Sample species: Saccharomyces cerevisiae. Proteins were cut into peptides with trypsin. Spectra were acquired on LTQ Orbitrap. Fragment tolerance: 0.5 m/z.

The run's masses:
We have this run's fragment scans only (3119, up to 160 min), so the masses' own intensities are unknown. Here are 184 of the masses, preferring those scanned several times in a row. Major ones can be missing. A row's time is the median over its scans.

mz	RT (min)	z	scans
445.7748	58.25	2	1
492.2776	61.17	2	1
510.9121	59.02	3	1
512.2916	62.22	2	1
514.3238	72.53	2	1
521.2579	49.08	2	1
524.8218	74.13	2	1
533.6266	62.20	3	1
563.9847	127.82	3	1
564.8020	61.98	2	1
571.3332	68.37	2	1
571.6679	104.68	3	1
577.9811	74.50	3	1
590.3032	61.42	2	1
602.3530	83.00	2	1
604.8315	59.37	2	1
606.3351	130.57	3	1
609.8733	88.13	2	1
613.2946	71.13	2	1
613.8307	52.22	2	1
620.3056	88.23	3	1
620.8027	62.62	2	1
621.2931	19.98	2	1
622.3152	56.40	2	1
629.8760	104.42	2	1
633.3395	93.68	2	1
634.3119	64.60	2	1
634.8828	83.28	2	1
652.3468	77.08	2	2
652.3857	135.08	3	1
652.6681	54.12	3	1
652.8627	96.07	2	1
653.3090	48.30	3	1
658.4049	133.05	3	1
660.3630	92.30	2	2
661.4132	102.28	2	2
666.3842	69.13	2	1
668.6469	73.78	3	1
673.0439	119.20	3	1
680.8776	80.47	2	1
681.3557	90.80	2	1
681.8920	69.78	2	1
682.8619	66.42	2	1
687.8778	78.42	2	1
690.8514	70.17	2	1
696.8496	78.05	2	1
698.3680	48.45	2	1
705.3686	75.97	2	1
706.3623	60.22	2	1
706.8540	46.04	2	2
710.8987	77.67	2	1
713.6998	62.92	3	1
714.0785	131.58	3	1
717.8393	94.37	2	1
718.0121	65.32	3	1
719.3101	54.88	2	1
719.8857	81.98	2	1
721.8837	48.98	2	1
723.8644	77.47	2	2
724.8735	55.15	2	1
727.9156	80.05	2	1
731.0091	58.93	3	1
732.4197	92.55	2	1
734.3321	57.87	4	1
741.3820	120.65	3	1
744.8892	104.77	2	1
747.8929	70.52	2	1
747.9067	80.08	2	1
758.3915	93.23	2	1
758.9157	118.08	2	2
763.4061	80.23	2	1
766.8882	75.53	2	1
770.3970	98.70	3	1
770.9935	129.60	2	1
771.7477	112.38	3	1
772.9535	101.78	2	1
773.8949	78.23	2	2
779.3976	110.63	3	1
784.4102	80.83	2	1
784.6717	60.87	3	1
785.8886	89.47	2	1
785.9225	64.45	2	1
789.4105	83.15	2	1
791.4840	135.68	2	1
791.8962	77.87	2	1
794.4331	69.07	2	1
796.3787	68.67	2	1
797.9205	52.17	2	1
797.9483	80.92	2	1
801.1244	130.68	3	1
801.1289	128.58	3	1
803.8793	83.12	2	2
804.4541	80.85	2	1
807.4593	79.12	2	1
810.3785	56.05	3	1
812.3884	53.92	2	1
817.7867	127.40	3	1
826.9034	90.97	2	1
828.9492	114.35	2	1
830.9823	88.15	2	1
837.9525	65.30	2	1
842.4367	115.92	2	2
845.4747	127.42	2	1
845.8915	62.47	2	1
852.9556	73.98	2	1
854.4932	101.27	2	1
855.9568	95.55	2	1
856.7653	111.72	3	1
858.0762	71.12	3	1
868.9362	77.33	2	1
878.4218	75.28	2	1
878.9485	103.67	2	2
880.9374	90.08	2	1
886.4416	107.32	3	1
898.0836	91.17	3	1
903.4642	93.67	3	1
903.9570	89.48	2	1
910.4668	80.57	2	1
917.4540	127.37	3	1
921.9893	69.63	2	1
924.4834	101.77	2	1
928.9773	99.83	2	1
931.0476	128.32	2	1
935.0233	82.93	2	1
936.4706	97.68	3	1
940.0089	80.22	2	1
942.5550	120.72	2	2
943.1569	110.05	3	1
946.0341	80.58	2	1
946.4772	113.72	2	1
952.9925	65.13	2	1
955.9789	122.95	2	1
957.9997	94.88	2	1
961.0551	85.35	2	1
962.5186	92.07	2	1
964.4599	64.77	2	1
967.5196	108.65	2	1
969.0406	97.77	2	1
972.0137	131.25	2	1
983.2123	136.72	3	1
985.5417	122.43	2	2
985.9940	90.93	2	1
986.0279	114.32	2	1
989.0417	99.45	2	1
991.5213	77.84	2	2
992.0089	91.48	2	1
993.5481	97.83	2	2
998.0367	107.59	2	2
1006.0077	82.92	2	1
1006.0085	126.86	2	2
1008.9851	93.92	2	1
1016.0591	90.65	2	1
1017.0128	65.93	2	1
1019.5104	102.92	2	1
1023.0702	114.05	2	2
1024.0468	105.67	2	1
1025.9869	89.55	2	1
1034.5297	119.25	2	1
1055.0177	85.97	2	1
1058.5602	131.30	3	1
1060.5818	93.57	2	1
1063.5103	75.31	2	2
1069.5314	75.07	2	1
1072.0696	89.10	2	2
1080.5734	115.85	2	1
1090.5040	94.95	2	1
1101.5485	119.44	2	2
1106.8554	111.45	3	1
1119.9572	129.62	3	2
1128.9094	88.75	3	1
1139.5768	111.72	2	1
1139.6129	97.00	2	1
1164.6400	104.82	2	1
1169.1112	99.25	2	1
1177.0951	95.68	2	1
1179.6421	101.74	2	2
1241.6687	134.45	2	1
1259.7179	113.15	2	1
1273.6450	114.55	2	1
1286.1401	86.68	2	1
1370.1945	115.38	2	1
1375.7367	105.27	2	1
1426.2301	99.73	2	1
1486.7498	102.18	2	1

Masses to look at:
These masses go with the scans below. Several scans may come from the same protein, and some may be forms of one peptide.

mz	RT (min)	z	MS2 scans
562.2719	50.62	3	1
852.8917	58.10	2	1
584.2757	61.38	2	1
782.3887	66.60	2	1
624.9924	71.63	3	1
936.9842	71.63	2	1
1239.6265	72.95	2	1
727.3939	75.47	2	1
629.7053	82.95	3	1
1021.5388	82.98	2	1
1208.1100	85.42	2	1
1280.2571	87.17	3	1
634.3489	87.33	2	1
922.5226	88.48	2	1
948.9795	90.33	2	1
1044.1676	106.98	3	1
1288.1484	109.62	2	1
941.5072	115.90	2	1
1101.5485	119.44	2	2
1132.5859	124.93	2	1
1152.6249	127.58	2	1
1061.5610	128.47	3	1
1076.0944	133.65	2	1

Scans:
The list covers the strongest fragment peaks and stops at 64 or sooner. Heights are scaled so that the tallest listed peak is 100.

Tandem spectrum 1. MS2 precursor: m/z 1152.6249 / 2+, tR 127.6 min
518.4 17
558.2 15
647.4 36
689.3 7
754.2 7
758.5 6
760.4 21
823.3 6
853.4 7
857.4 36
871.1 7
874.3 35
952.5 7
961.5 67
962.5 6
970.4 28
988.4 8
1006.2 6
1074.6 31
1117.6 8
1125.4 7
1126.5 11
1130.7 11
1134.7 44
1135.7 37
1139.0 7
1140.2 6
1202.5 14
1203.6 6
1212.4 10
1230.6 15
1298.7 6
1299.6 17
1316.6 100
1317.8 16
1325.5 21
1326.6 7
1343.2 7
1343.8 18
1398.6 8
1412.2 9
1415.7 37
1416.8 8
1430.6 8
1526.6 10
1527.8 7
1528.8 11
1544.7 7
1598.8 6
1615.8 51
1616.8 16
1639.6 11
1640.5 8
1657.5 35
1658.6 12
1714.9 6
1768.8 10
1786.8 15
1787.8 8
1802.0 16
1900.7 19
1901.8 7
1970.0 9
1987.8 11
Peak labels: 1316.6 -> y12, 961.5 -> y9, 1615.8 -> y15, 1415.7 -> y13, 647.4 -> y6, 874.3 -> y8, 1074.6 -> y10, 970.4 -> b9-H2O, 760.4 -> y7, 1900.7 -> b17, 1343.8 -> b12, 518.4 -> y5, 1299.6 -> y12-NH3, 1616.8 -> y15 M+1, 1317.8 -> y12 M+1, 1802.0 -> y17, 1230.6 -> b11, 1786.8 -> b16, 1202.5 -> y11, 1528.8 -> y14, 1987.8 -> b18, 1768.8 -> b16-H2O, 1970.0 -> b18-H2O, 1430.6 -> b13, 1787.8 -> b16 M+1, 1416.8 -> y13 M+1, 988.4 -> b9, 1398.6 -> y13-NH3, 1544.7 -> b14, 1901.8 -> b17 M+1, 689.3 -> b6, 962.5 -> y9 M+1, 1203.6 -> y11 M+1, 1714.9 -> y16, 758.5 -> b7-H2O, 1598.8 -> y15-NH3, 1298.7 -> y12-H2O
Match: FELISVSLVNQLSNIENSIGK (prob. 99%)
From: U3 small nucleolar RNA-associated protein 10 (UTP10, P42945)

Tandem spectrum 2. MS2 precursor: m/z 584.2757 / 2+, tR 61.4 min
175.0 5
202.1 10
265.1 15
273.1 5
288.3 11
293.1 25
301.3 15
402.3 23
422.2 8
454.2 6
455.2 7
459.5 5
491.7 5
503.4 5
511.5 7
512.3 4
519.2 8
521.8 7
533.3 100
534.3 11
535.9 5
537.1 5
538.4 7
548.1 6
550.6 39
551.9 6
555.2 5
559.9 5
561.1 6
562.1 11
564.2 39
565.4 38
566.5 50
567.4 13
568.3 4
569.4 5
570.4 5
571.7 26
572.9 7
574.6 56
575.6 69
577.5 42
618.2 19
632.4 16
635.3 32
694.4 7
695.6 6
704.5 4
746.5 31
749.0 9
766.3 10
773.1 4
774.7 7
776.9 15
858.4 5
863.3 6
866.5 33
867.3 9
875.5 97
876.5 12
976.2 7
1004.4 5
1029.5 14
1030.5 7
Peak labels: 533.3 -> y4, 875.5 -> y7, 575.6 -> p-H2O++, 635.3 -> b5, 746.5 -> y6, 293.1 -> b2, 402.3 -> y3, 618.2 -> b5-NH3, 632.4 -> y5, 265.1 -> a2, 876.5 -> y7 M+1, 534.3 -> y4 M+1, 288.3 -> y2, 766.3 -> b6, 519.2 -> b4-NH3, 422.2 -> b3, 863.3 -> b7-NH3, 858.4 -> y7-NH3, 175.0 -> y1
Match: YEENVMNIR (prob. 99%)
From: Serine/threonine-protein phosphatase 2B catalytic subunit A1 (CNA1, P23287)

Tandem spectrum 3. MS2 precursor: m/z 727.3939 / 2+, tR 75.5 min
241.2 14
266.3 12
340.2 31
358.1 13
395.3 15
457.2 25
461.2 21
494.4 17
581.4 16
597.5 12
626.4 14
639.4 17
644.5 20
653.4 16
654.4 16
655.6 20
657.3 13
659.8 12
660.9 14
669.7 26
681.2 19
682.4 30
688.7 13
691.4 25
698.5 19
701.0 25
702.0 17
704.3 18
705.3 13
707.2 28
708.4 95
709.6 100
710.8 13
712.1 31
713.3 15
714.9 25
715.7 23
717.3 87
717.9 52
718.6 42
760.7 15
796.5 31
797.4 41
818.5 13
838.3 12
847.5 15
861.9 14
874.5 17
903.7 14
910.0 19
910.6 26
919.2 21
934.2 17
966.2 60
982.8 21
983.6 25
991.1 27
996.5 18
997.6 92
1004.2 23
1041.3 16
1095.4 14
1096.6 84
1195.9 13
Peak labels: 997.6 -> y9, 1096.6 -> y10, 717.9 -> p-H2O++, 797.4 -> y7, 340.2 -> b4-H2O, 682.4 -> y6, 910.6 -> y8, 457.2 -> b5, 639.4 -> b7-H2O, 494.4 -> y4, 581.4 -> y5, 395.3 -> y3, 241.2 -> b3-H2O, 657.3 -> b7, 358.1 -> b4
Match: NGSVVSIDTSVLEK[+6.0201] (prob. 99%)
From: Malate dehydrogenase, peroxisomal (MDH3, P32419)

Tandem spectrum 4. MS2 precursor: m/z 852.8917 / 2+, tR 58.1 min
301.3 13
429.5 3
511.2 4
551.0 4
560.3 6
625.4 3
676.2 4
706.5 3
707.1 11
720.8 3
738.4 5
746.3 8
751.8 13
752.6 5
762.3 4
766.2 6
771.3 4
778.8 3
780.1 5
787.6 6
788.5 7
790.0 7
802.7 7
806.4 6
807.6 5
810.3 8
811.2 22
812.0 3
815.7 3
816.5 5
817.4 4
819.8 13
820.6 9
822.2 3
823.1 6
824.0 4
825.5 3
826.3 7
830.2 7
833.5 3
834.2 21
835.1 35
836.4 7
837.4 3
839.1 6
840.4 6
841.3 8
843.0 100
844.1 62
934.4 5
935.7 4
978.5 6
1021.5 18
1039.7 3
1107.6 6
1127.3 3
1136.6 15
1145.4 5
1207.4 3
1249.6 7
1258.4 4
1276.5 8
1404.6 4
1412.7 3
Peak labels: 1021.5 -> y10, 1136.6 -> y11, 751.8 -> b13++, 301.3 -> y3, 707.1 -> y13++, 1276.5 -> b11, 746.3 -> y7, 1249.6 -> y12, 788.5 -> y14++, 840.4 -> b7-H2O, 560.3 -> y5, 934.4 -> y9, 1145.4 -> b10, 1404.6 -> b12, 1258.4 -> b11-H2O, 511.2 -> y10++, 771.3 -> b6, 1412.7 -> y13, 625.4 -> y12++
Match: EYYLDSSTGEMKPGK (prob. 99%)
From: RNA polymerase II transcriptional coactivator SUB1 (SUB1, P54000)

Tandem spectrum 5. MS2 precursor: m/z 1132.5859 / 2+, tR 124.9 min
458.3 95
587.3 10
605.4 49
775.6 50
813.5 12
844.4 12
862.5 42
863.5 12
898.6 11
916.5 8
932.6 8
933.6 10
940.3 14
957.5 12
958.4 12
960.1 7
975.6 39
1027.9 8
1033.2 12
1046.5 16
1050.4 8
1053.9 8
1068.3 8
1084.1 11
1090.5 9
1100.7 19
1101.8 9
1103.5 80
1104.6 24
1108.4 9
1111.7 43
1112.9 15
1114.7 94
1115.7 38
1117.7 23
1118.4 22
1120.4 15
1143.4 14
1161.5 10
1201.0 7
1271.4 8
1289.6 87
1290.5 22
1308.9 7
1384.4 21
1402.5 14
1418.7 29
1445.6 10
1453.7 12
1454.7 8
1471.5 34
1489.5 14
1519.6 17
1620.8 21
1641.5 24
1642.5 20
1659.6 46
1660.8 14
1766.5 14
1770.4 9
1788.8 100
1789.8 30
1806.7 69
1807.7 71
Peak labels: 1788.8 -> b17-H2O, 458.3 -> y4, 1289.6 -> y12 or b12, 1103.5 -> y11, 775.6 -> y7, 605.4 -> y5, 1659.6 -> b16, 862.5 -> y8, 975.6 -> y9 or b9, 1789.8 -> b17-H2O M+1, 1418.7 -> y13, 1104.6 -> y11 M+1, 1620.8 -> y15, 1519.6 -> y14, 1046.5 -> y10, 1402.5 -> b13, 1143.4 -> b10-H2O, 1660.8 -> b16 M+1, 863.5 -> y8 M+1, 958.4 -> b9-NH3 or y9-NH3, 957.5 -> b9-H2O or y9-H2O, 844.4 -> y8-H2O, 933.6 -> y17++, 1161.5 -> b10, 587.3 -> y5-H2O, 1271.4 -> b12-H2O, 960.1 -> y18-H2O++
Match: LTIANMTTEWGALSGLFPVDK (prob. 99%)
From: Homoaconitase, mitochondrial (LYS4, P49367)

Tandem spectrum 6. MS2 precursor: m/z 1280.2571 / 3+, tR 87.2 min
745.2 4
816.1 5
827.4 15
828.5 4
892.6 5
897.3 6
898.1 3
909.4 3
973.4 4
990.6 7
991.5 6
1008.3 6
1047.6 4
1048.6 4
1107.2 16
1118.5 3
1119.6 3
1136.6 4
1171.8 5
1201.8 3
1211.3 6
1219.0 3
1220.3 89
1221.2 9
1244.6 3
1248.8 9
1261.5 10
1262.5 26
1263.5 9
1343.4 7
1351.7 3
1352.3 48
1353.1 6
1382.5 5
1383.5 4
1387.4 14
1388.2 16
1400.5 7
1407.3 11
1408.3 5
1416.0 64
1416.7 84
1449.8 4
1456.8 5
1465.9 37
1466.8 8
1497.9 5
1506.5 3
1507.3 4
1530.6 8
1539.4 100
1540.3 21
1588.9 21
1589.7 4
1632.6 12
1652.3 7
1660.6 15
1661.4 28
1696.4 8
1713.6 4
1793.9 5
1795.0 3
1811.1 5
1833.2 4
Peak labels: 1416.7 -> b13, 1660.6 -> b15, 1632.6 -> a15, 892.6 -> y8-H2O
Match: TLQTDYSSGFSNDDELNGYIDMQIGYGLVNDHKK selected as M+1 (prob. 20%); alternatively PSSVLSLNDLLVGQRNTNESDSDFTTGGEDEEDGLK (prob. 5%)
From: Nucleoporin NUP133 (NUP133, P36161), if the peptide is right

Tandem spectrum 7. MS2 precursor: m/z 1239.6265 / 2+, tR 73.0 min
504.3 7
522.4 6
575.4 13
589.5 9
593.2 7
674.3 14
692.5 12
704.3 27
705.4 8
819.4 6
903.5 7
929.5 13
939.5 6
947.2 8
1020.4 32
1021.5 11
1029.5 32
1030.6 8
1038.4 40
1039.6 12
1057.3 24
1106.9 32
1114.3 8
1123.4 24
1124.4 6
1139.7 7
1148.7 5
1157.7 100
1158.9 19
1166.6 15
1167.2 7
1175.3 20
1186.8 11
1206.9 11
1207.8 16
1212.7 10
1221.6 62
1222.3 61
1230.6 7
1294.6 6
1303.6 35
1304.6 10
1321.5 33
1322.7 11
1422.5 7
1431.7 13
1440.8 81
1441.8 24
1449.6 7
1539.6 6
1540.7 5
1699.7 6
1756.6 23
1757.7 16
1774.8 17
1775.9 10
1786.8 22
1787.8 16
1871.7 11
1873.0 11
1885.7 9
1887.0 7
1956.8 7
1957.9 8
Peak labels: 1157.7 -> y10, 1440.8 -> y13, 1038.4 -> b10, 1303.6 -> b13-H2O, 1321.5 -> b13, 1020.4 -> b10-H2O, 1029.5 -> y9, 1106.9 -> y21++, 704.3 -> y6, 1441.8 -> y13 M+1, 1786.8 -> y16, 1175.3 -> y22++, 1158.9 -> y10 M+1, 1774.8 -> b17, 1787.8 -> y16 M+1, 674.3 -> b7-H2O, 1431.7 -> b14-H2O, 575.4 -> b6-H2O, 1039.6 -> b10 M+1, 692.5 -> b7, 1322.7 -> b13 M+1, 1021.5 -> b10-H2O M+1, 1775.9 -> b17 M+1, 1304.6 -> b13-H2O M+1, 589.5 -> y5, 705.4 -> y6 M+1, 1030.6 -> y9 M+1, 1230.6 -> p-H2O++, 504.3 -> b5-H2O, 593.2 -> b6, 1449.6 -> b14, 1139.7 -> y10-H2O, 819.4 -> y7, 1539.6 -> y14, 522.4 -> b5, 1699.7 -> y15, 939.5 -> b9, 1540.7 -> y14 M+1
Match: EHVGVAVSC[+57.0215]VPADKPLDDELLSK (prob. 99%)
From: Pentafunctional AROM polypeptide (ARO1, P08566)

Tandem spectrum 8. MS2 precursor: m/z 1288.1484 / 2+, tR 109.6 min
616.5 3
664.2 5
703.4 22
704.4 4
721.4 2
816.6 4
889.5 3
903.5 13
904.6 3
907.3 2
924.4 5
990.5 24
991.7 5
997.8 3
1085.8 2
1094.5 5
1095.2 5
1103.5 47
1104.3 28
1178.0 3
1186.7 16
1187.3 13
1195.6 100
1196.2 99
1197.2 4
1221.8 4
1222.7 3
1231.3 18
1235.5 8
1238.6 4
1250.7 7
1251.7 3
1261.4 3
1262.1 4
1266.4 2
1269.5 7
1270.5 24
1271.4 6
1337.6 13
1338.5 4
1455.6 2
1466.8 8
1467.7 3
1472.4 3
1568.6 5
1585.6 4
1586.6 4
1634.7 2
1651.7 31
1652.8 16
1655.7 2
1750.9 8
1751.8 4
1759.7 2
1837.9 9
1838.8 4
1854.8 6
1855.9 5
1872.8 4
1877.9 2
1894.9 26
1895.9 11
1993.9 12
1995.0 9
Peak labels: 1195.6 -> y23++, 1103.5 -> y10, 1651.7 -> y15, 1894.9 -> y18, 990.5 -> y9, 703.4 -> y6, 1231.3 -> y24++, 1652.8 -> y15 M+1, 1186.7 -> y23-H2O++, 903.5 -> y8, 1337.6 -> y12, 1993.9 -> y19, 1895.9 -> y18 M+1, 1837.9 -> y17, 1995.0 -> y19 M+1, 1466.8 -> y13, 1750.9 -> y16, 1250.7 -> y11, 1854.8 -> b19-H2O, 664.2 -> b7-NH3, 991.7 -> y9 M+1, 924.4 -> b10, 1568.6 -> b16-NH3, 1872.8 -> b19, 1238.6 -> b13, 1751.8 -> y16 M+1, 1586.6 -> b16 M+1, 1585.6 -> b16, 1338.5 -> y12 M+1, 704.4 -> y6 M+1, 816.6 -> y7, 1838.8 -> y17 M+1, 1467.7 -> y13 M+1, 1472.4 -> b15, 904.6 -> y8 M+1, 1251.7 -> y11 M+1, 616.5 -> y5, 907.3 -> b10-NH3, 1655.7 -> b17-NH3, 1877.9 -> y18-NH3, 721.4 -> b8-NH3, 1634.7 -> y15-NH3, 1455.6 -> b15-NH3, 1759.7 -> b18
Match: NAPSPDVGSVGQESFLSSISNTLIR (prob. 99%)
From: Nucleoporin NUP157 (NUP157, P40064)

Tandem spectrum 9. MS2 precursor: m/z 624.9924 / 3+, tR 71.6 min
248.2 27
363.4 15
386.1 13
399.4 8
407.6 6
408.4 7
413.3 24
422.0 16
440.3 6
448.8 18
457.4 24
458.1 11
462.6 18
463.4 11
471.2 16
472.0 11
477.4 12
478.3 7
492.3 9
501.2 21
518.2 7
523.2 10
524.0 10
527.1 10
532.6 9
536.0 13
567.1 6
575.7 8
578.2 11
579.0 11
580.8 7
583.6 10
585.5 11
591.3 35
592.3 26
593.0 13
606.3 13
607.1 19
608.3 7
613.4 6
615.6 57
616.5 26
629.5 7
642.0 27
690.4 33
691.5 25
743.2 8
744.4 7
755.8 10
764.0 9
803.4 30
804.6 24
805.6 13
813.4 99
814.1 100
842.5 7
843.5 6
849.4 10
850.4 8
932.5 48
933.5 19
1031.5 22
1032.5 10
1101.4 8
Peak labels: 813.4 -> b14++, 932.5 -> y8, 591.3 -> y5, 690.4 -> y6, 803.4 -> y7, 642.0 -> b11++, 248.2 -> y2, 1031.5 -> y9, 501.2 -> b4, 933.5 -> y8 M+1, 422.0 -> b7++, 471.2 -> b8++, 386.1 -> b3, 536.0 -> b9++, 583.6 -> b10-H2O++, 1032.5 -> y9 M+1, 755.8 -> b13++, 492.3 -> y4, 743.2 -> b6, 629.5 -> b5, 842.5 -> b7
Match: RNDDKNVVEIVVEDTK (prob. 99%)
From: Dihydrolipoyl dehydrogenase, mitochondrial (LPD1, P09624)

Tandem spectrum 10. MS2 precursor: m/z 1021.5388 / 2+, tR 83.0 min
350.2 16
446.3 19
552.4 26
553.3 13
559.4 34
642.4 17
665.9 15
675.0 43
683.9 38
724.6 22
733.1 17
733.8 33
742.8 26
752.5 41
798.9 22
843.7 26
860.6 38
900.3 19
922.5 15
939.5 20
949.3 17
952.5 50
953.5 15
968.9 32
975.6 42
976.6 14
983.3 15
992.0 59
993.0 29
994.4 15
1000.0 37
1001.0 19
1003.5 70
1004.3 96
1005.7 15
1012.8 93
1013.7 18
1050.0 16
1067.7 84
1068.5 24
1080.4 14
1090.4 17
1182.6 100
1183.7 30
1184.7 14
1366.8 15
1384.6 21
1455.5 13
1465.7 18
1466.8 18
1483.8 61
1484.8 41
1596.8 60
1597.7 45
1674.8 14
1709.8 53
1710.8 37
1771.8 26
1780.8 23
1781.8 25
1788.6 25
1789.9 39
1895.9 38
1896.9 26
Peak labels: 1182.6 -> b11, 1012.8 -> p-H2O++, 1067.7 -> b10, 1483.8 -> b14, 1596.8 -> b15, 1709.8 -> b16, 952.5 -> b9, 1597.7 -> b15 M+1, 975.6 -> y9, 752.5 -> b7, 1484.8 -> b14 M+1, 860.6 -> y8, 1895.9 -> b18, 1710.8 -> b16 M+1, 559.4 -> y5, 1183.7 -> b11 M+1, 1771.8 -> y17-NH3, 552.4 -> b5, 1896.9 -> b18 M+1, 1781.8 -> b17 M+1, 1068.5 -> b10 M+1, 1780.8 -> b17, 724.6 -> a7, 798.9 -> b15++, 1384.6 -> b13, 446.3 -> y4, 1466.8 -> b14-NH3, 1465.7 -> b14-H2O, 642.4 -> b12++, 1090.4 -> y10, 350.2 -> b3-H2O, 1366.8 -> b13-H2O, 953.5 -> b9 M+1, 976.6 -> y9 M+1, 1674.8 -> y16
Match: RPNAISIAEDDTTVIIADK (prob. 99%)
From: tRNA (guanine-N(7)-)-methyltransferase non-catalytic subunit TRM82 (TRM82, Q03774)

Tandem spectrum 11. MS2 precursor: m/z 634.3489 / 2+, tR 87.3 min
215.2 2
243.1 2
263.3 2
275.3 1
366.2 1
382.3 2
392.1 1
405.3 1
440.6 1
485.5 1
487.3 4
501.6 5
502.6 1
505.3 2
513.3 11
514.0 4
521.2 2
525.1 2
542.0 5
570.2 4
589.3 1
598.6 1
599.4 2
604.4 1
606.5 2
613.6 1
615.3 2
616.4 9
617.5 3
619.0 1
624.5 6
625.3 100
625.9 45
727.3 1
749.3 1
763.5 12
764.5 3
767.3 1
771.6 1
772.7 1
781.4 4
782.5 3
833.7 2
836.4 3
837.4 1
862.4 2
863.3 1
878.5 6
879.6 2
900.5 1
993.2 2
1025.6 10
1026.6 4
Peak labels: 625.3 -> p-H2O++, 763.5 -> y6, 513.3 -> y8++, 1025.6 -> y8, 616.4 -> y5, 878.5 -> y7, 501.6 -> y4, 1026.6 -> y8 M+1, 487.3 -> b4-H2O, 617.5 -> y5 M+1, 764.5 -> y6 M+1, 879.6 -> y7 M+1, 505.3 -> b4, 215.2 -> a2, 862.4 -> b7-H2O, 502.6 -> y4 M+1, 863.3 -> b7-H2O M+1
Match: EIFDFDLIKK (prob. 99%)
From: Phosphoglucomutase 2 (PGM2, P37012)

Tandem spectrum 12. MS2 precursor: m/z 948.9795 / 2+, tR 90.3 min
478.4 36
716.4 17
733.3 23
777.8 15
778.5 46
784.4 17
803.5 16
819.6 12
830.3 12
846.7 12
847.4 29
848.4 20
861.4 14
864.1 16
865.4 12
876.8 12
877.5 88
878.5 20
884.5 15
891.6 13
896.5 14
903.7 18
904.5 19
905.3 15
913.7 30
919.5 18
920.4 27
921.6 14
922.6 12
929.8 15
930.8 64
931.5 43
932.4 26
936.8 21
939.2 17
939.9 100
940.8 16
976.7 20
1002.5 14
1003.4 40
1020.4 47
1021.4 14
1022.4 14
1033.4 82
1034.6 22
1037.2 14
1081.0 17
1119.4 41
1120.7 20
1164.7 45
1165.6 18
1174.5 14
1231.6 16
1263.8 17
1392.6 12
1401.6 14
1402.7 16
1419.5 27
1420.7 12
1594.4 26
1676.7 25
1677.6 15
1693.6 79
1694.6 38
Peak labels: 939.9 -> p-H2O++, 877.5 -> y8, 1033.4 -> y10, 1020.4 -> b9, 778.5 -> y7, 1164.7 -> y11, 1119.4 -> b10, 1003.4 -> b9-NH3, 847.4 -> b7-NH3, 733.3 -> b6, 878.5 -> y8 M+1, 848.4 -> b7-NH3 M+1, 976.7 -> y9, 904.5 -> b8-NH3, 1165.6 -> y11 M+1, 1263.8 -> y12, 716.4 -> b6-NH3, 1021.4 -> b9 M+1, 1002.5 -> b9-H2O
Match: NNEFEVMGVVNNQLVGK[+6.0201] (prob. 99%)
From: Altered inheritance of mitochondria protein 18, mitochondrial (AIM18, P38884)

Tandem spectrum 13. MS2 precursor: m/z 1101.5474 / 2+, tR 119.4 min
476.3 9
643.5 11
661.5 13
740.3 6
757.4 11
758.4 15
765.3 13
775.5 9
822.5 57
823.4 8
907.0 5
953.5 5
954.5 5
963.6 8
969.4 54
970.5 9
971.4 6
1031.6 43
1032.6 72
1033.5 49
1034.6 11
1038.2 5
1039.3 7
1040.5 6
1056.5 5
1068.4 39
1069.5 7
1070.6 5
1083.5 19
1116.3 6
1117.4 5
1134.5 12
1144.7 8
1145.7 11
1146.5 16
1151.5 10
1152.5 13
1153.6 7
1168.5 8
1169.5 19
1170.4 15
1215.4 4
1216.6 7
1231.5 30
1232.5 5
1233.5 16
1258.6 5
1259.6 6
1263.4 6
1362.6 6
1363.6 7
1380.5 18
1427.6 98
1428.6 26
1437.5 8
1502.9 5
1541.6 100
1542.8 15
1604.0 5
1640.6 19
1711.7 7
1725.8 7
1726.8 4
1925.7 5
Peak labels: 1541.6 -> y13, 1427.6 -> y12, 822.5 -> y7, 969.4 -> y8, 1068.4 -> y9, 1231.5 -> y10, 1428.6 -> y12 M+1, 1640.6 -> y14, 1233.5 -> b11, 1542.8 -> y13 M+1, 758.4 -> b7-NH3, 765.3 -> y6, 661.5 -> b6, 1134.5 -> b10, 757.4 -> b7-H2O, 775.5 -> b7, 970.5 -> y8 M+1, 1437.5 -> b13, 823.4 -> y7 M+1, 963.6 -> y17++, 1069.5 -> y9 M+1, 1711.7 -> y15, 1216.6 -> b11-NH3, 1363.6 -> b12-NH3, 1362.6 -> b12-H2O, 954.5 -> b9-NH3, 907.0 -> y16++, 953.5 -> b9-H2O, 1232.5 -> y10 M+1
Match: FELTAVNPVYVFGPQMFDK (prob. 99%)
From: NADPH-dependent methylglyoxal reductase GRE2 (GRE2, Q12068)

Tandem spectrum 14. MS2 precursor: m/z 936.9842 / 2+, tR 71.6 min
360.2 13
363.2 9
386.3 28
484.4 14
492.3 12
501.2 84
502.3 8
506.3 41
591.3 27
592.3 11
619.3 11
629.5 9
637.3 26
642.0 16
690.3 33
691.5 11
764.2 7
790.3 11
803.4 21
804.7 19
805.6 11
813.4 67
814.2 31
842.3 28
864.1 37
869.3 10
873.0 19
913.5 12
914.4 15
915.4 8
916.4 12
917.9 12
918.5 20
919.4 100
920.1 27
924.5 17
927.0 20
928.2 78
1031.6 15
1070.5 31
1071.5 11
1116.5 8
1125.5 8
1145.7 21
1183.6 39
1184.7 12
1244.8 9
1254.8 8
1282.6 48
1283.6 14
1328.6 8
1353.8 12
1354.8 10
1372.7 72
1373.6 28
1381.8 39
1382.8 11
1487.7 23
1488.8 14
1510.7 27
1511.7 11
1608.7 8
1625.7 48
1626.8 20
Same neutral mass as scan 9, at another charge and at about the same time. Shared peaks include scan 9's b7, b11++, b14++, y4, y5, y6, y7 and y9.
Peak labels: 501.2 -> b4, 928.2 -> p-H2O++, 1372.7 -> y12, 813.4 -> b14++, 1625.7 -> b14, 1282.6 -> b11, 1183.6 -> b10, 1381.8 -> b12, 864.1 -> b15++, 690.3 -> y6, 1070.5 -> b9, 1373.6 -> y12 M+1, 842.3 -> b7, 1510.7 -> b13, 591.3 -> y5, 1487.7 -> y13, 803.4 -> y7, 1626.8 -> b14 M+1, 924.5 -> b8-NH3, 642.0 -> b11++, 1031.6 -> y9, 1283.6 -> b11 M+1, 1488.8 -> y13 M+1, 1184.7 -> b10 M+1, 492.3 -> y4, 913.5 -> a8, 1382.8 -> b12 M+1, 691.5 -> y6 M+1, 1511.7 -> b13 M+1, 1071.5 -> b9 M+1, 592.3 -> y5 M+1, 1244.8 -> y11, 363.2 -> y3, 502.3 -> b4 M+1, 1608.7 -> b14-NH3
Match: RNDDKNVVEIVVEDTK (prob. 99%)
From: Dihydrolipoyl dehydrogenase, mitochondrial (LPD1, P09624)

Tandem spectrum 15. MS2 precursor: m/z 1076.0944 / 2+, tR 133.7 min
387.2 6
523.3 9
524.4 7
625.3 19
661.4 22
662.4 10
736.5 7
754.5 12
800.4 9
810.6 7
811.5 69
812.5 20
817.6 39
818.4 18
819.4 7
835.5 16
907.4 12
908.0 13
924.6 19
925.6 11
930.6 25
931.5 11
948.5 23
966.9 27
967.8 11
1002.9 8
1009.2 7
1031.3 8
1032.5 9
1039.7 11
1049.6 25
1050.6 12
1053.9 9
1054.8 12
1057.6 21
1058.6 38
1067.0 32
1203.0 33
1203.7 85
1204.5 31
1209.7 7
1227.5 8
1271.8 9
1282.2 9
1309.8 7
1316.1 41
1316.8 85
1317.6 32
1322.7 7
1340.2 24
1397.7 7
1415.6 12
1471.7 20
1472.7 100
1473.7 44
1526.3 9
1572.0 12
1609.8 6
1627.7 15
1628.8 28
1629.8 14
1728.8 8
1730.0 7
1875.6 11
Peak labels: none made
Match: unidentified

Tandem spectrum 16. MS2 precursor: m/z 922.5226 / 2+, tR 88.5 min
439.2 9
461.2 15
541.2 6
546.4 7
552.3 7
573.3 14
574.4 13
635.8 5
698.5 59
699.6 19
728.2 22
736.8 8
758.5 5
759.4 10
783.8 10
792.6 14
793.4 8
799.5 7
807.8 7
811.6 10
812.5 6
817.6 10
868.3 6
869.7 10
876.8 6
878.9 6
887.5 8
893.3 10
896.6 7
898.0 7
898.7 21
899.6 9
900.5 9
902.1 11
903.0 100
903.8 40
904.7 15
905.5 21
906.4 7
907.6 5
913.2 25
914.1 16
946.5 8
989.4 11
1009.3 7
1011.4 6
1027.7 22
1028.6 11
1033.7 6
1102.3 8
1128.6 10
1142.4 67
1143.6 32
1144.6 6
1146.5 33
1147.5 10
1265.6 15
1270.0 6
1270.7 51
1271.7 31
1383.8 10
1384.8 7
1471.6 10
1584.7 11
Peak labels: 1142.4 -> y10, 698.5 -> y6, 1270.7 -> y11, 1146.5 -> b10, 1271.7 -> y11 M+1, 728.2 -> y13++, 1027.7 -> y9, 898.7 -> y8, 699.6 -> y6 M+1, 461.2 -> b4, 792.6 -> y14++, 1028.6 -> y9 M+1, 1584.7 -> b14, 811.6 -> y7, 1383.8 -> y12, 817.6 -> b7, 1128.6 -> b10-H2O, 1147.5 -> b10 M+1, 1471.6 -> b13, 899.6 -> y8 M+1, 946.5 -> b8, 546.4 -> a5, 799.5 -> b7-H2O, 1384.8 -> y12 M+1, 1033.7 -> b9, 812.5 -> y7 M+1, 635.8 -> y11++
Match: FIEAIKDESLPVEIIK (prob. 99%)
From: Carnitine O-acetyltransferase, mitochondrial (CAT2, P32796)

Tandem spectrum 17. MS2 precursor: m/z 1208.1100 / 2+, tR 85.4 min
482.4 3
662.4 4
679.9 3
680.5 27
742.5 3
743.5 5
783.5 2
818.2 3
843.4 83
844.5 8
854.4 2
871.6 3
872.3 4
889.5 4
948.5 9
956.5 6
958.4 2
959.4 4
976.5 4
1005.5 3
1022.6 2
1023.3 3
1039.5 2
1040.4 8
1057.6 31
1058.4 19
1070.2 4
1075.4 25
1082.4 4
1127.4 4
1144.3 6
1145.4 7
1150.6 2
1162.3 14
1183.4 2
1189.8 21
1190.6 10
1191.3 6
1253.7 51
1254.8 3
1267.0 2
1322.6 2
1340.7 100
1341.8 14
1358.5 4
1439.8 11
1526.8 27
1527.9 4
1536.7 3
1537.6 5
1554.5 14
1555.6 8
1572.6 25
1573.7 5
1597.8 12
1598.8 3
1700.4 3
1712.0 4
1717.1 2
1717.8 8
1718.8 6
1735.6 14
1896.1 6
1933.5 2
Peak labels: 1340.7 -> y12, 843.4 -> y7, 1253.7 -> y11, 1057.6 -> y9, 1526.8 -> y14, 680.5 -> y6, 1572.6 -> b15, 1075.4 -> b10, 1735.6 -> b16, 1162.3 -> b11, 1341.8 -> y12 M+1, 1597.8 -> y15, 1439.8 -> y13, 948.5 -> y18++, 844.5 -> y7 M+1, 1717.8 -> b16-H2O, 1145.4 -> b11-NH3, 1896.1 -> y18, 956.5 -> y8, 1573.7 -> b15 M+1, 872.3 -> b8-NH3, 1070.2 -> y20++, 959.4 -> b9-NH3, 976.5 -> b9, 1358.5 -> b13, 1712.0 -> y16, 1527.9 -> y14 M+1, 1254.8 -> y11 M+1, 1598.8 -> y15 M+1, 1005.5 -> y19++, 818.2 -> b7, 482.4 -> y4, 1039.5 -> y9-H2O, 958.4 -> b9-H2O, 1322.6 -> y12-H2O
Match: FEENPSNASVSPVTIYPTPIPR (prob. 99%)
From: Glutathione synthetase GSH2 (GSH2, Q08220)

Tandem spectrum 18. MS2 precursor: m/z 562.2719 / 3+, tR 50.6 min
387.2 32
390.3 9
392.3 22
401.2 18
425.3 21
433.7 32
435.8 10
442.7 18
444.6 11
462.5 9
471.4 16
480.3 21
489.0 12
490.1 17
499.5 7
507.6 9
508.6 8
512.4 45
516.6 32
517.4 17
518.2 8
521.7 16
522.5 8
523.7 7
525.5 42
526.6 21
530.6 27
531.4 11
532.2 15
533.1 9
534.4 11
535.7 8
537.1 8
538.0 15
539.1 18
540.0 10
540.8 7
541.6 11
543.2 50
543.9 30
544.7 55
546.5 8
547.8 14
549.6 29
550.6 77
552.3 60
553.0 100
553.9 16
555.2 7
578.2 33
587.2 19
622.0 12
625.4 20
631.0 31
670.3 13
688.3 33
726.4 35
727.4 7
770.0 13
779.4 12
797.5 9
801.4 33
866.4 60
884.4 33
Peak labels: 512.4 -> y4, 726.4 -> y6, 688.3 -> b6, 801.4 -> b7, 884.4 -> y8, 631.0 -> b12++, 480.3 -> b9++, 425.3 -> y3, 625.4 -> y5, 587.2 -> b5 or b11++, 442.7 -> y8++, 401.2 -> b7++, 670.3 -> b6-H2O, 770.0 -> b14++, 727.4 -> y6 M+1, 499.5 -> y9++
Match: NNKDDTISATISYDK (prob. 99%)
From: Probable 1,3-beta-glucanosyltransferase GAS3 (GAS3, Q03655)

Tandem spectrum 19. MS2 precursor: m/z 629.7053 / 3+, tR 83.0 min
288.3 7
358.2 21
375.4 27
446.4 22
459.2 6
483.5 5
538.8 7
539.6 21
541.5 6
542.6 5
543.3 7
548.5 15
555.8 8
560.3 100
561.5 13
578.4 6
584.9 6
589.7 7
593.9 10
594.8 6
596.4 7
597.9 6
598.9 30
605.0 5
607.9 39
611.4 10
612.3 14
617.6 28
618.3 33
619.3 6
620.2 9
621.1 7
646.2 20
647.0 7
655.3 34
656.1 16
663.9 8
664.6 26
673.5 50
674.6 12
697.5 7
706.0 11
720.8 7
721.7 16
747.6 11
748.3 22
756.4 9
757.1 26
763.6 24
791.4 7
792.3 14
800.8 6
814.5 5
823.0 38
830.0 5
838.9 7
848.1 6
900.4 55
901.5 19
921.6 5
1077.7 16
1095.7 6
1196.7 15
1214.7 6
Peak labels: 560.3 -> b5, 673.5 -> b6, 607.9 -> y12++, 655.3 -> b6-H2O or y13-H2O++, 598.9 -> y12-H2O++, 375.4 -> y3, 757.1 -> b15++, 664.6 -> y13++, 748.3 -> b15-H2O++, 358.2 -> y3-NH3, 561.5 -> b5 M+1, 674.6 -> b6 M+1, 288.3 -> y2, 1214.7 -> y12, 800.8 -> b16++, 848.1 -> b17-H2O++
Match: EFIGLLGAKKTPLSGSIR (prob. 90%)
From: Peroxiredoxin DOT5 (DOT5, P40553)

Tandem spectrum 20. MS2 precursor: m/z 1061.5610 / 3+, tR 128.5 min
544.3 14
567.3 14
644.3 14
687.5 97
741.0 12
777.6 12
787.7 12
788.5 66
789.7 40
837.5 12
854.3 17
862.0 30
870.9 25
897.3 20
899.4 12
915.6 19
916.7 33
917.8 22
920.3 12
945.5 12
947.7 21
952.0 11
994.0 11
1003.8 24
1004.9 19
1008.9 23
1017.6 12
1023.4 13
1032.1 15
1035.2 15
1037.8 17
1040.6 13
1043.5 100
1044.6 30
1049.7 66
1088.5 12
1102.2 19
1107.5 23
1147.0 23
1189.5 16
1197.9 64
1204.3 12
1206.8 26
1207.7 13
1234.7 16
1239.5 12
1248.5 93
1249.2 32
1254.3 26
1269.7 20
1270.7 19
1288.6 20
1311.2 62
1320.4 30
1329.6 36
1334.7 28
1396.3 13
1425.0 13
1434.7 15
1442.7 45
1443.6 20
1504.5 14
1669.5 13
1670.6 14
Peak labels: 687.5 -> y6, 1248.5 -> b24++, 788.5 -> y7, 1197.9 -> b23++, 1442.7 -> b13, 789.7 -> y7 M+1, 1329.6 -> b12, 1320.4 -> y25++, 870.9 -> y17++, 1288.6 -> y13 or b25-H2O++, 1443.6 -> b13 M+1, 544.3 -> b5
Match: TSQQVLTNMVQVLPELIGGSADLTPSNLTR (prob. 90%)
From: Transketolase 2 (TKL2, P33315)

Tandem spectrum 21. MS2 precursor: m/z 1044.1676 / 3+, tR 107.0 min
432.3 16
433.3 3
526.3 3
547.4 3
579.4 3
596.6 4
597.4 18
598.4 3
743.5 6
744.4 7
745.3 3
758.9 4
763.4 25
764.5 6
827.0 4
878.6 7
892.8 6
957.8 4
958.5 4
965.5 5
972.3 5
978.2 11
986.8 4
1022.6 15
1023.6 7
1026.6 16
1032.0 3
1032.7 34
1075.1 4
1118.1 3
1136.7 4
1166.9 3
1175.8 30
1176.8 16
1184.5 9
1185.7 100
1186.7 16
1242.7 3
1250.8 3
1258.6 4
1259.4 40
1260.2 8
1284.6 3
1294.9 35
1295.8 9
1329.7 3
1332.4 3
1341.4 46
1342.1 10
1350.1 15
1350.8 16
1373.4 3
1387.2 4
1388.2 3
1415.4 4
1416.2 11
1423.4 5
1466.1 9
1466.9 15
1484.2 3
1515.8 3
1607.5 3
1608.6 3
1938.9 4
Peak labels: none made
Match: not identified

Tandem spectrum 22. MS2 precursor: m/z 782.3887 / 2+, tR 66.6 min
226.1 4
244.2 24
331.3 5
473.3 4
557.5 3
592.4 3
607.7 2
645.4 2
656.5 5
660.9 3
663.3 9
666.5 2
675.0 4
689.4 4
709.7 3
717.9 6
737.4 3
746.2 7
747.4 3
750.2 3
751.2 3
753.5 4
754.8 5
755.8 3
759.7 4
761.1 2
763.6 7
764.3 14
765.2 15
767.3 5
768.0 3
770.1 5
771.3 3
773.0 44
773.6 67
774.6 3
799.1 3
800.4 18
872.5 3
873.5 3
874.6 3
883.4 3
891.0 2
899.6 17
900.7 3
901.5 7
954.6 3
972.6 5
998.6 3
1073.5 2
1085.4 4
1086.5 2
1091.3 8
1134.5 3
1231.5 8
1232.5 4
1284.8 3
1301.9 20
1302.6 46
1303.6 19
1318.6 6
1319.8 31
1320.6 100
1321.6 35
Peak labels: 773.6 -> p-H2O++, 800.4 -> y7, 899.6 -> y8, 764.3 -> b7, 663.3 -> y6, 746.2 -> b7-H2O, 901.5 -> b8, 717.9 -> y13++, 972.6 -> b9, 689.4 -> y12++, 592.4 -> y5, 883.4 -> b8-H2O, 747.4 -> b7-H2O M+1, 900.7 -> y8 M+1, 998.6 -> y9, 645.4 -> y6-H2O
Match: EGYESVVHALNDPK[+6.0201] (prob. 99%)
From: Phosphatidylinositol-3-phosphatase SAC1 (SAC1, P32368)

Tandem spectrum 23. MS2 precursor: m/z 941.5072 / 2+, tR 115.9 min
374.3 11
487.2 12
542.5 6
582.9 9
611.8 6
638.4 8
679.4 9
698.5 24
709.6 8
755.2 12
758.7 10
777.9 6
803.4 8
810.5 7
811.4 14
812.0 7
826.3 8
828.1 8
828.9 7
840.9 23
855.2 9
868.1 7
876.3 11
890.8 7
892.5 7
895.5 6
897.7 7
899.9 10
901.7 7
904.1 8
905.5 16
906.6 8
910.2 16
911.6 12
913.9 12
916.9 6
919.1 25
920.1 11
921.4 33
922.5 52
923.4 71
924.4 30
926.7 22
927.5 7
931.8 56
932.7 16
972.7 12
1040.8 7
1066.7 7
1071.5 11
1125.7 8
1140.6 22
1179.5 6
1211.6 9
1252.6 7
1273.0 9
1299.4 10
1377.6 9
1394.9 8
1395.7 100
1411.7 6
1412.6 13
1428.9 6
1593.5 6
Peak labels: 1395.7 -> y12, 924.4 -> y7, 698.5 -> y12++, 1140.6 -> y9, 811.4 -> y6, 1412.6 -> b13, 487.2 -> b4, 1071.5 -> b10, 374.3 -> b3, 1211.6 -> y10, 1377.6 -> y12-H2O
Match: LLFLPSASEIDILC[+57.0215]YK (prob. 99%)
From: Probable GTPase-activating protein GYL1 (GYL1, Q04322)

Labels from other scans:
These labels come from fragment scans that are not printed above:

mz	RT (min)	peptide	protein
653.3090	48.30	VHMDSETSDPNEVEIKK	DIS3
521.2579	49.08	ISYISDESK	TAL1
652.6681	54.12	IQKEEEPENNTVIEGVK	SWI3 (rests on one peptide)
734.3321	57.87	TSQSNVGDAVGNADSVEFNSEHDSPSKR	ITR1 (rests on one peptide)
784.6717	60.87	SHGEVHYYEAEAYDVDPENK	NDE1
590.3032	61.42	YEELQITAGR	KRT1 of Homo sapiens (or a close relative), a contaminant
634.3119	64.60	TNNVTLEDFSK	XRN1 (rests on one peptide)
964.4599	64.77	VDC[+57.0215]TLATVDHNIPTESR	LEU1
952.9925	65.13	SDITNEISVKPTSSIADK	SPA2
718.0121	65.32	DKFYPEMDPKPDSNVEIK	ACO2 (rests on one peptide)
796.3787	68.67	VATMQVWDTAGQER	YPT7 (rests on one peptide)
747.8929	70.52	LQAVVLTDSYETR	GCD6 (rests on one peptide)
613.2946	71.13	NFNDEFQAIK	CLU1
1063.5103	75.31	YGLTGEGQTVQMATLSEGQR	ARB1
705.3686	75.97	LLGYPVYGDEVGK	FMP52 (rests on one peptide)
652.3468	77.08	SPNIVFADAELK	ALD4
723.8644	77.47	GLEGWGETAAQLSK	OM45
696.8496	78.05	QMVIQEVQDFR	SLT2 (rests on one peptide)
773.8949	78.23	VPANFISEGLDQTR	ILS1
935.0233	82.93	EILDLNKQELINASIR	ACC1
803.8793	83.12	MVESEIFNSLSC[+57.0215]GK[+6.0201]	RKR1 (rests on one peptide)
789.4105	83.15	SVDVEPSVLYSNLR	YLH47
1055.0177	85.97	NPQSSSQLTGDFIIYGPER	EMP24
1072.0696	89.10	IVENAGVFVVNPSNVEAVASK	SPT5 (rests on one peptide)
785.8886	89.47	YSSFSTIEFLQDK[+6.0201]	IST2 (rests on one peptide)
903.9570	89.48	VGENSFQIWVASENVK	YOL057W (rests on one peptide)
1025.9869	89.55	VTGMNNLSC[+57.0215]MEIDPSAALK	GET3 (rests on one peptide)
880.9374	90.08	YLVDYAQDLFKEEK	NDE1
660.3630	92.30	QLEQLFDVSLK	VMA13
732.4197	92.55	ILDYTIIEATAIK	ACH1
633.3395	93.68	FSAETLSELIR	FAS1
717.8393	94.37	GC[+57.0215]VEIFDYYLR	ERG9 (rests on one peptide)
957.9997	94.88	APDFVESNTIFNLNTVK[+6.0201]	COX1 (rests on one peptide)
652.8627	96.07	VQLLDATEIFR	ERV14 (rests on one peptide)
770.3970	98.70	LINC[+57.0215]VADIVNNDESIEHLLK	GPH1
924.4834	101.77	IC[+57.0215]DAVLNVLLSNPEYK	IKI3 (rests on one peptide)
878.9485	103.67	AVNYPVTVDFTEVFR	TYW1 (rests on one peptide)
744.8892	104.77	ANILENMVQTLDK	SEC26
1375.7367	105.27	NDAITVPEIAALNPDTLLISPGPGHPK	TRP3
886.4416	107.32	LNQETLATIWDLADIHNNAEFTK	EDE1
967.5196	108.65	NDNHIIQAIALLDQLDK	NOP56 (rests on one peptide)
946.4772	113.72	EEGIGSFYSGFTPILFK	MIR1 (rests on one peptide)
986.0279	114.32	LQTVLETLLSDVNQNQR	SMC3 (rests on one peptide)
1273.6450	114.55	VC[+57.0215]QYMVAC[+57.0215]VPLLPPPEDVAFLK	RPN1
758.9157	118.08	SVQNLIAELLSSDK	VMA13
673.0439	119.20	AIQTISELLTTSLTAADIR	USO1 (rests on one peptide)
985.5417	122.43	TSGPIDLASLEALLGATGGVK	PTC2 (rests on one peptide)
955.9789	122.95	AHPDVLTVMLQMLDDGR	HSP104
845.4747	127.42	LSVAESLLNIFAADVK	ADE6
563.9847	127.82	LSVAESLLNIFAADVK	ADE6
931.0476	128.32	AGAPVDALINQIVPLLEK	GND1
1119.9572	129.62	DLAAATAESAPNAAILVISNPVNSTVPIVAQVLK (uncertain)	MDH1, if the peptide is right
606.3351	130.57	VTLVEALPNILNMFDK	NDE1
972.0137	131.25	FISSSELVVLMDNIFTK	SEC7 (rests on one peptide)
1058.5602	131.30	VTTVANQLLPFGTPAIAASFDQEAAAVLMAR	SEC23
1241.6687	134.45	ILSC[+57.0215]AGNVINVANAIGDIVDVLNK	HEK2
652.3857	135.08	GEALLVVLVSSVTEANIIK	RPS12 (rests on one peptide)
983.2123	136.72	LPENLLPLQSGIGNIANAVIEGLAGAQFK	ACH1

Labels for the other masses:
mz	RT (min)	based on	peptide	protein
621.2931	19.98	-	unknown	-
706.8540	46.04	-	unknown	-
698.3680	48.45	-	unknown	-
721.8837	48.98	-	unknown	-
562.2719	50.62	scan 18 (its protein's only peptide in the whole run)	NNKDDTISATISYDK	GAS3 (rests on one peptide)
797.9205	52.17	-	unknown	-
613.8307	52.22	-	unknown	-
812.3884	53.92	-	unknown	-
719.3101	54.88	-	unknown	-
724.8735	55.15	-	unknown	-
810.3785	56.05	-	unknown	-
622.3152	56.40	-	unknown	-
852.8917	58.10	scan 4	EYYLDSSTGEMKPGK	SUB1
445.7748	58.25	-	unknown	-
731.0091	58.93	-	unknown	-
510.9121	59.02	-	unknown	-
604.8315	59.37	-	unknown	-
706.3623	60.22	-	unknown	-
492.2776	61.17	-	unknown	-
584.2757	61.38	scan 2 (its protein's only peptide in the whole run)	YEENVMNIR	CNA1 (rests on one peptide)
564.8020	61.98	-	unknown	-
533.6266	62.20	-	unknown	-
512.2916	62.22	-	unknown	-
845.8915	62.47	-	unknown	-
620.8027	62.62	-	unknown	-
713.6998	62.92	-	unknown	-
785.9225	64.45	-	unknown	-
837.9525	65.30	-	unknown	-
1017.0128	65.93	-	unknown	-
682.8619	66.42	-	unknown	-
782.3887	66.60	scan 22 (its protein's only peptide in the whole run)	EGYESVVHALNDPK[+6.0201]	SAC1 (rests on one peptide)
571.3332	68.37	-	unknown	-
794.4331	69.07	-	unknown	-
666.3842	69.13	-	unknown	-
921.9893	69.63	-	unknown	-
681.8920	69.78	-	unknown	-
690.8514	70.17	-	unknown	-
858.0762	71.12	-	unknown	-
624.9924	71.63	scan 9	RNDDKNVVEIVVEDTK	LPD1
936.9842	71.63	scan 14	RNDDKNVVEIVVEDTK	LPD1
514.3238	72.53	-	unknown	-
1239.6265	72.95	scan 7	EHVGVAVSC[+57.0215]VPADKPLDDELLSK	ARO1
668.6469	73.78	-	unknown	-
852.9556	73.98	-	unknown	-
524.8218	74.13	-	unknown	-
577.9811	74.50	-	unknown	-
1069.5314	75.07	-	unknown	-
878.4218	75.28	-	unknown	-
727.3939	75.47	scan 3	NGSVVSIDTSVLEK[+6.0201]	MDH3
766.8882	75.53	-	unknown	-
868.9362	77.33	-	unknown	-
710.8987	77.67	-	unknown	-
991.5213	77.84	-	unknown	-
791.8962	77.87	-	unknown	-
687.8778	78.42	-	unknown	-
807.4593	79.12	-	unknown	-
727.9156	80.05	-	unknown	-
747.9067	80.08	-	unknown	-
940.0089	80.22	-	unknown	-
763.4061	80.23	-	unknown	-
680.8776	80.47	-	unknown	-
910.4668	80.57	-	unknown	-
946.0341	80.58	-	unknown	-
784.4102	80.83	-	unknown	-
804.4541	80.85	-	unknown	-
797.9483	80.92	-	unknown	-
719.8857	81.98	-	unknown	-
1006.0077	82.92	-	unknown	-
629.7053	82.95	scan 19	EFIGLLGAKKTPLSGSIR	DOT5
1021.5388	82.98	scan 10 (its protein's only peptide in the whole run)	RPNAISIAEDDTTVIIADK	TRM82 (rests on one peptide)
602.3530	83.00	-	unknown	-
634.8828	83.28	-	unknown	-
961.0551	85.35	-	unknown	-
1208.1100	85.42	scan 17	FEENPSNASVSPVTIYPTPIPR	GSH2
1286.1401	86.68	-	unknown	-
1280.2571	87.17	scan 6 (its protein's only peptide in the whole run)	TLQTDYSSGFSNDDELNGYIDMQIGYGLVNDHKK selected as M+1 (only a guess)	NUP133, if the peptide is right (rests on one peptide)
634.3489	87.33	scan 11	EIFDFDLIKK	PGM2
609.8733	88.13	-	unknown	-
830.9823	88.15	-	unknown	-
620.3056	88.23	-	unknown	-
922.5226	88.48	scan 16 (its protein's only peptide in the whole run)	FIEAIKDESLPVEIIK	CAT2 (rests on one peptide)
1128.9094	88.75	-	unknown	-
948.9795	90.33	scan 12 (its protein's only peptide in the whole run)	NNEFEVMGVVNNQLVGK[+6.0201]	AIM18 (rests on one peptide)
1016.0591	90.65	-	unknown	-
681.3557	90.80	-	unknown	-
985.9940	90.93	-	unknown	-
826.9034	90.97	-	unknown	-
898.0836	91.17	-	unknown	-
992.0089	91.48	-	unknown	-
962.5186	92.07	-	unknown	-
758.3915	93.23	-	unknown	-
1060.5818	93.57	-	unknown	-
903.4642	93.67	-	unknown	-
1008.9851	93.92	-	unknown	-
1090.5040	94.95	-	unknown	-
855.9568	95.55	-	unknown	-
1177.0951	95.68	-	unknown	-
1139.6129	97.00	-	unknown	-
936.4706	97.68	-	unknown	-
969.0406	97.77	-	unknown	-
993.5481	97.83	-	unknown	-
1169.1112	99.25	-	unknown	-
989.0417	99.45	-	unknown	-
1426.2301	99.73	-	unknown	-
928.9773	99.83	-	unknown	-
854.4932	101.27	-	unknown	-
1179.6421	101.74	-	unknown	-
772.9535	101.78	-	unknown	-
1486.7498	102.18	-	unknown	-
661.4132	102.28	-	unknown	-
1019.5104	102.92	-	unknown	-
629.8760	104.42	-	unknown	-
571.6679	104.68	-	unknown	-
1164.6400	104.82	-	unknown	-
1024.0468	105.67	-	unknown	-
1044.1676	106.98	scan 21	unknown	-
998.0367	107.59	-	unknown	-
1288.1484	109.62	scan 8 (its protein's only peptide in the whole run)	NAPSPDVGSVGQESFLSSISNTLIR	NUP157 (rests on one peptide)
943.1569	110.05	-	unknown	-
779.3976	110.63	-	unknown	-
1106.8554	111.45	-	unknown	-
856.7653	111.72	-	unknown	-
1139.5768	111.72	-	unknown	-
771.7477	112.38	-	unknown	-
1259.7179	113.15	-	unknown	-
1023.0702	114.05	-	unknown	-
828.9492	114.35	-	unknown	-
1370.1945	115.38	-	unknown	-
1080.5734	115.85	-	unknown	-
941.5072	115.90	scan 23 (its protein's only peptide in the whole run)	LLFLPSASEIDILC[+57.0215]YK	GYL1 (rests on one peptide)
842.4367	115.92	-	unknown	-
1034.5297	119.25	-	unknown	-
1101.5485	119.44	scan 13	FELTAVNPVYVFGPQMFDK	GRE2
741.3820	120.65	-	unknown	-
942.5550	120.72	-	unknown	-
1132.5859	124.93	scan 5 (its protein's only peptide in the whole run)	LTIANMTTEWGALSGLFPVDK	LYS4 (rests on one peptide)
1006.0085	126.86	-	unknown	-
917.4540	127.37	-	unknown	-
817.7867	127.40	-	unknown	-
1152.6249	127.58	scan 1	FELISVSLVNQLSNIENSIGK	UTP10
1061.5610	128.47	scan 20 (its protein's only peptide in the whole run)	TSQQVLTNMVQVLPELIGGSADLTPSNLTR	TKL2 (rests on one peptide)
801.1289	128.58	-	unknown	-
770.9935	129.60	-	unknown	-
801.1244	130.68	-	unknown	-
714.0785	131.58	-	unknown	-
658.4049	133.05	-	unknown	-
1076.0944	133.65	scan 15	unknown	-
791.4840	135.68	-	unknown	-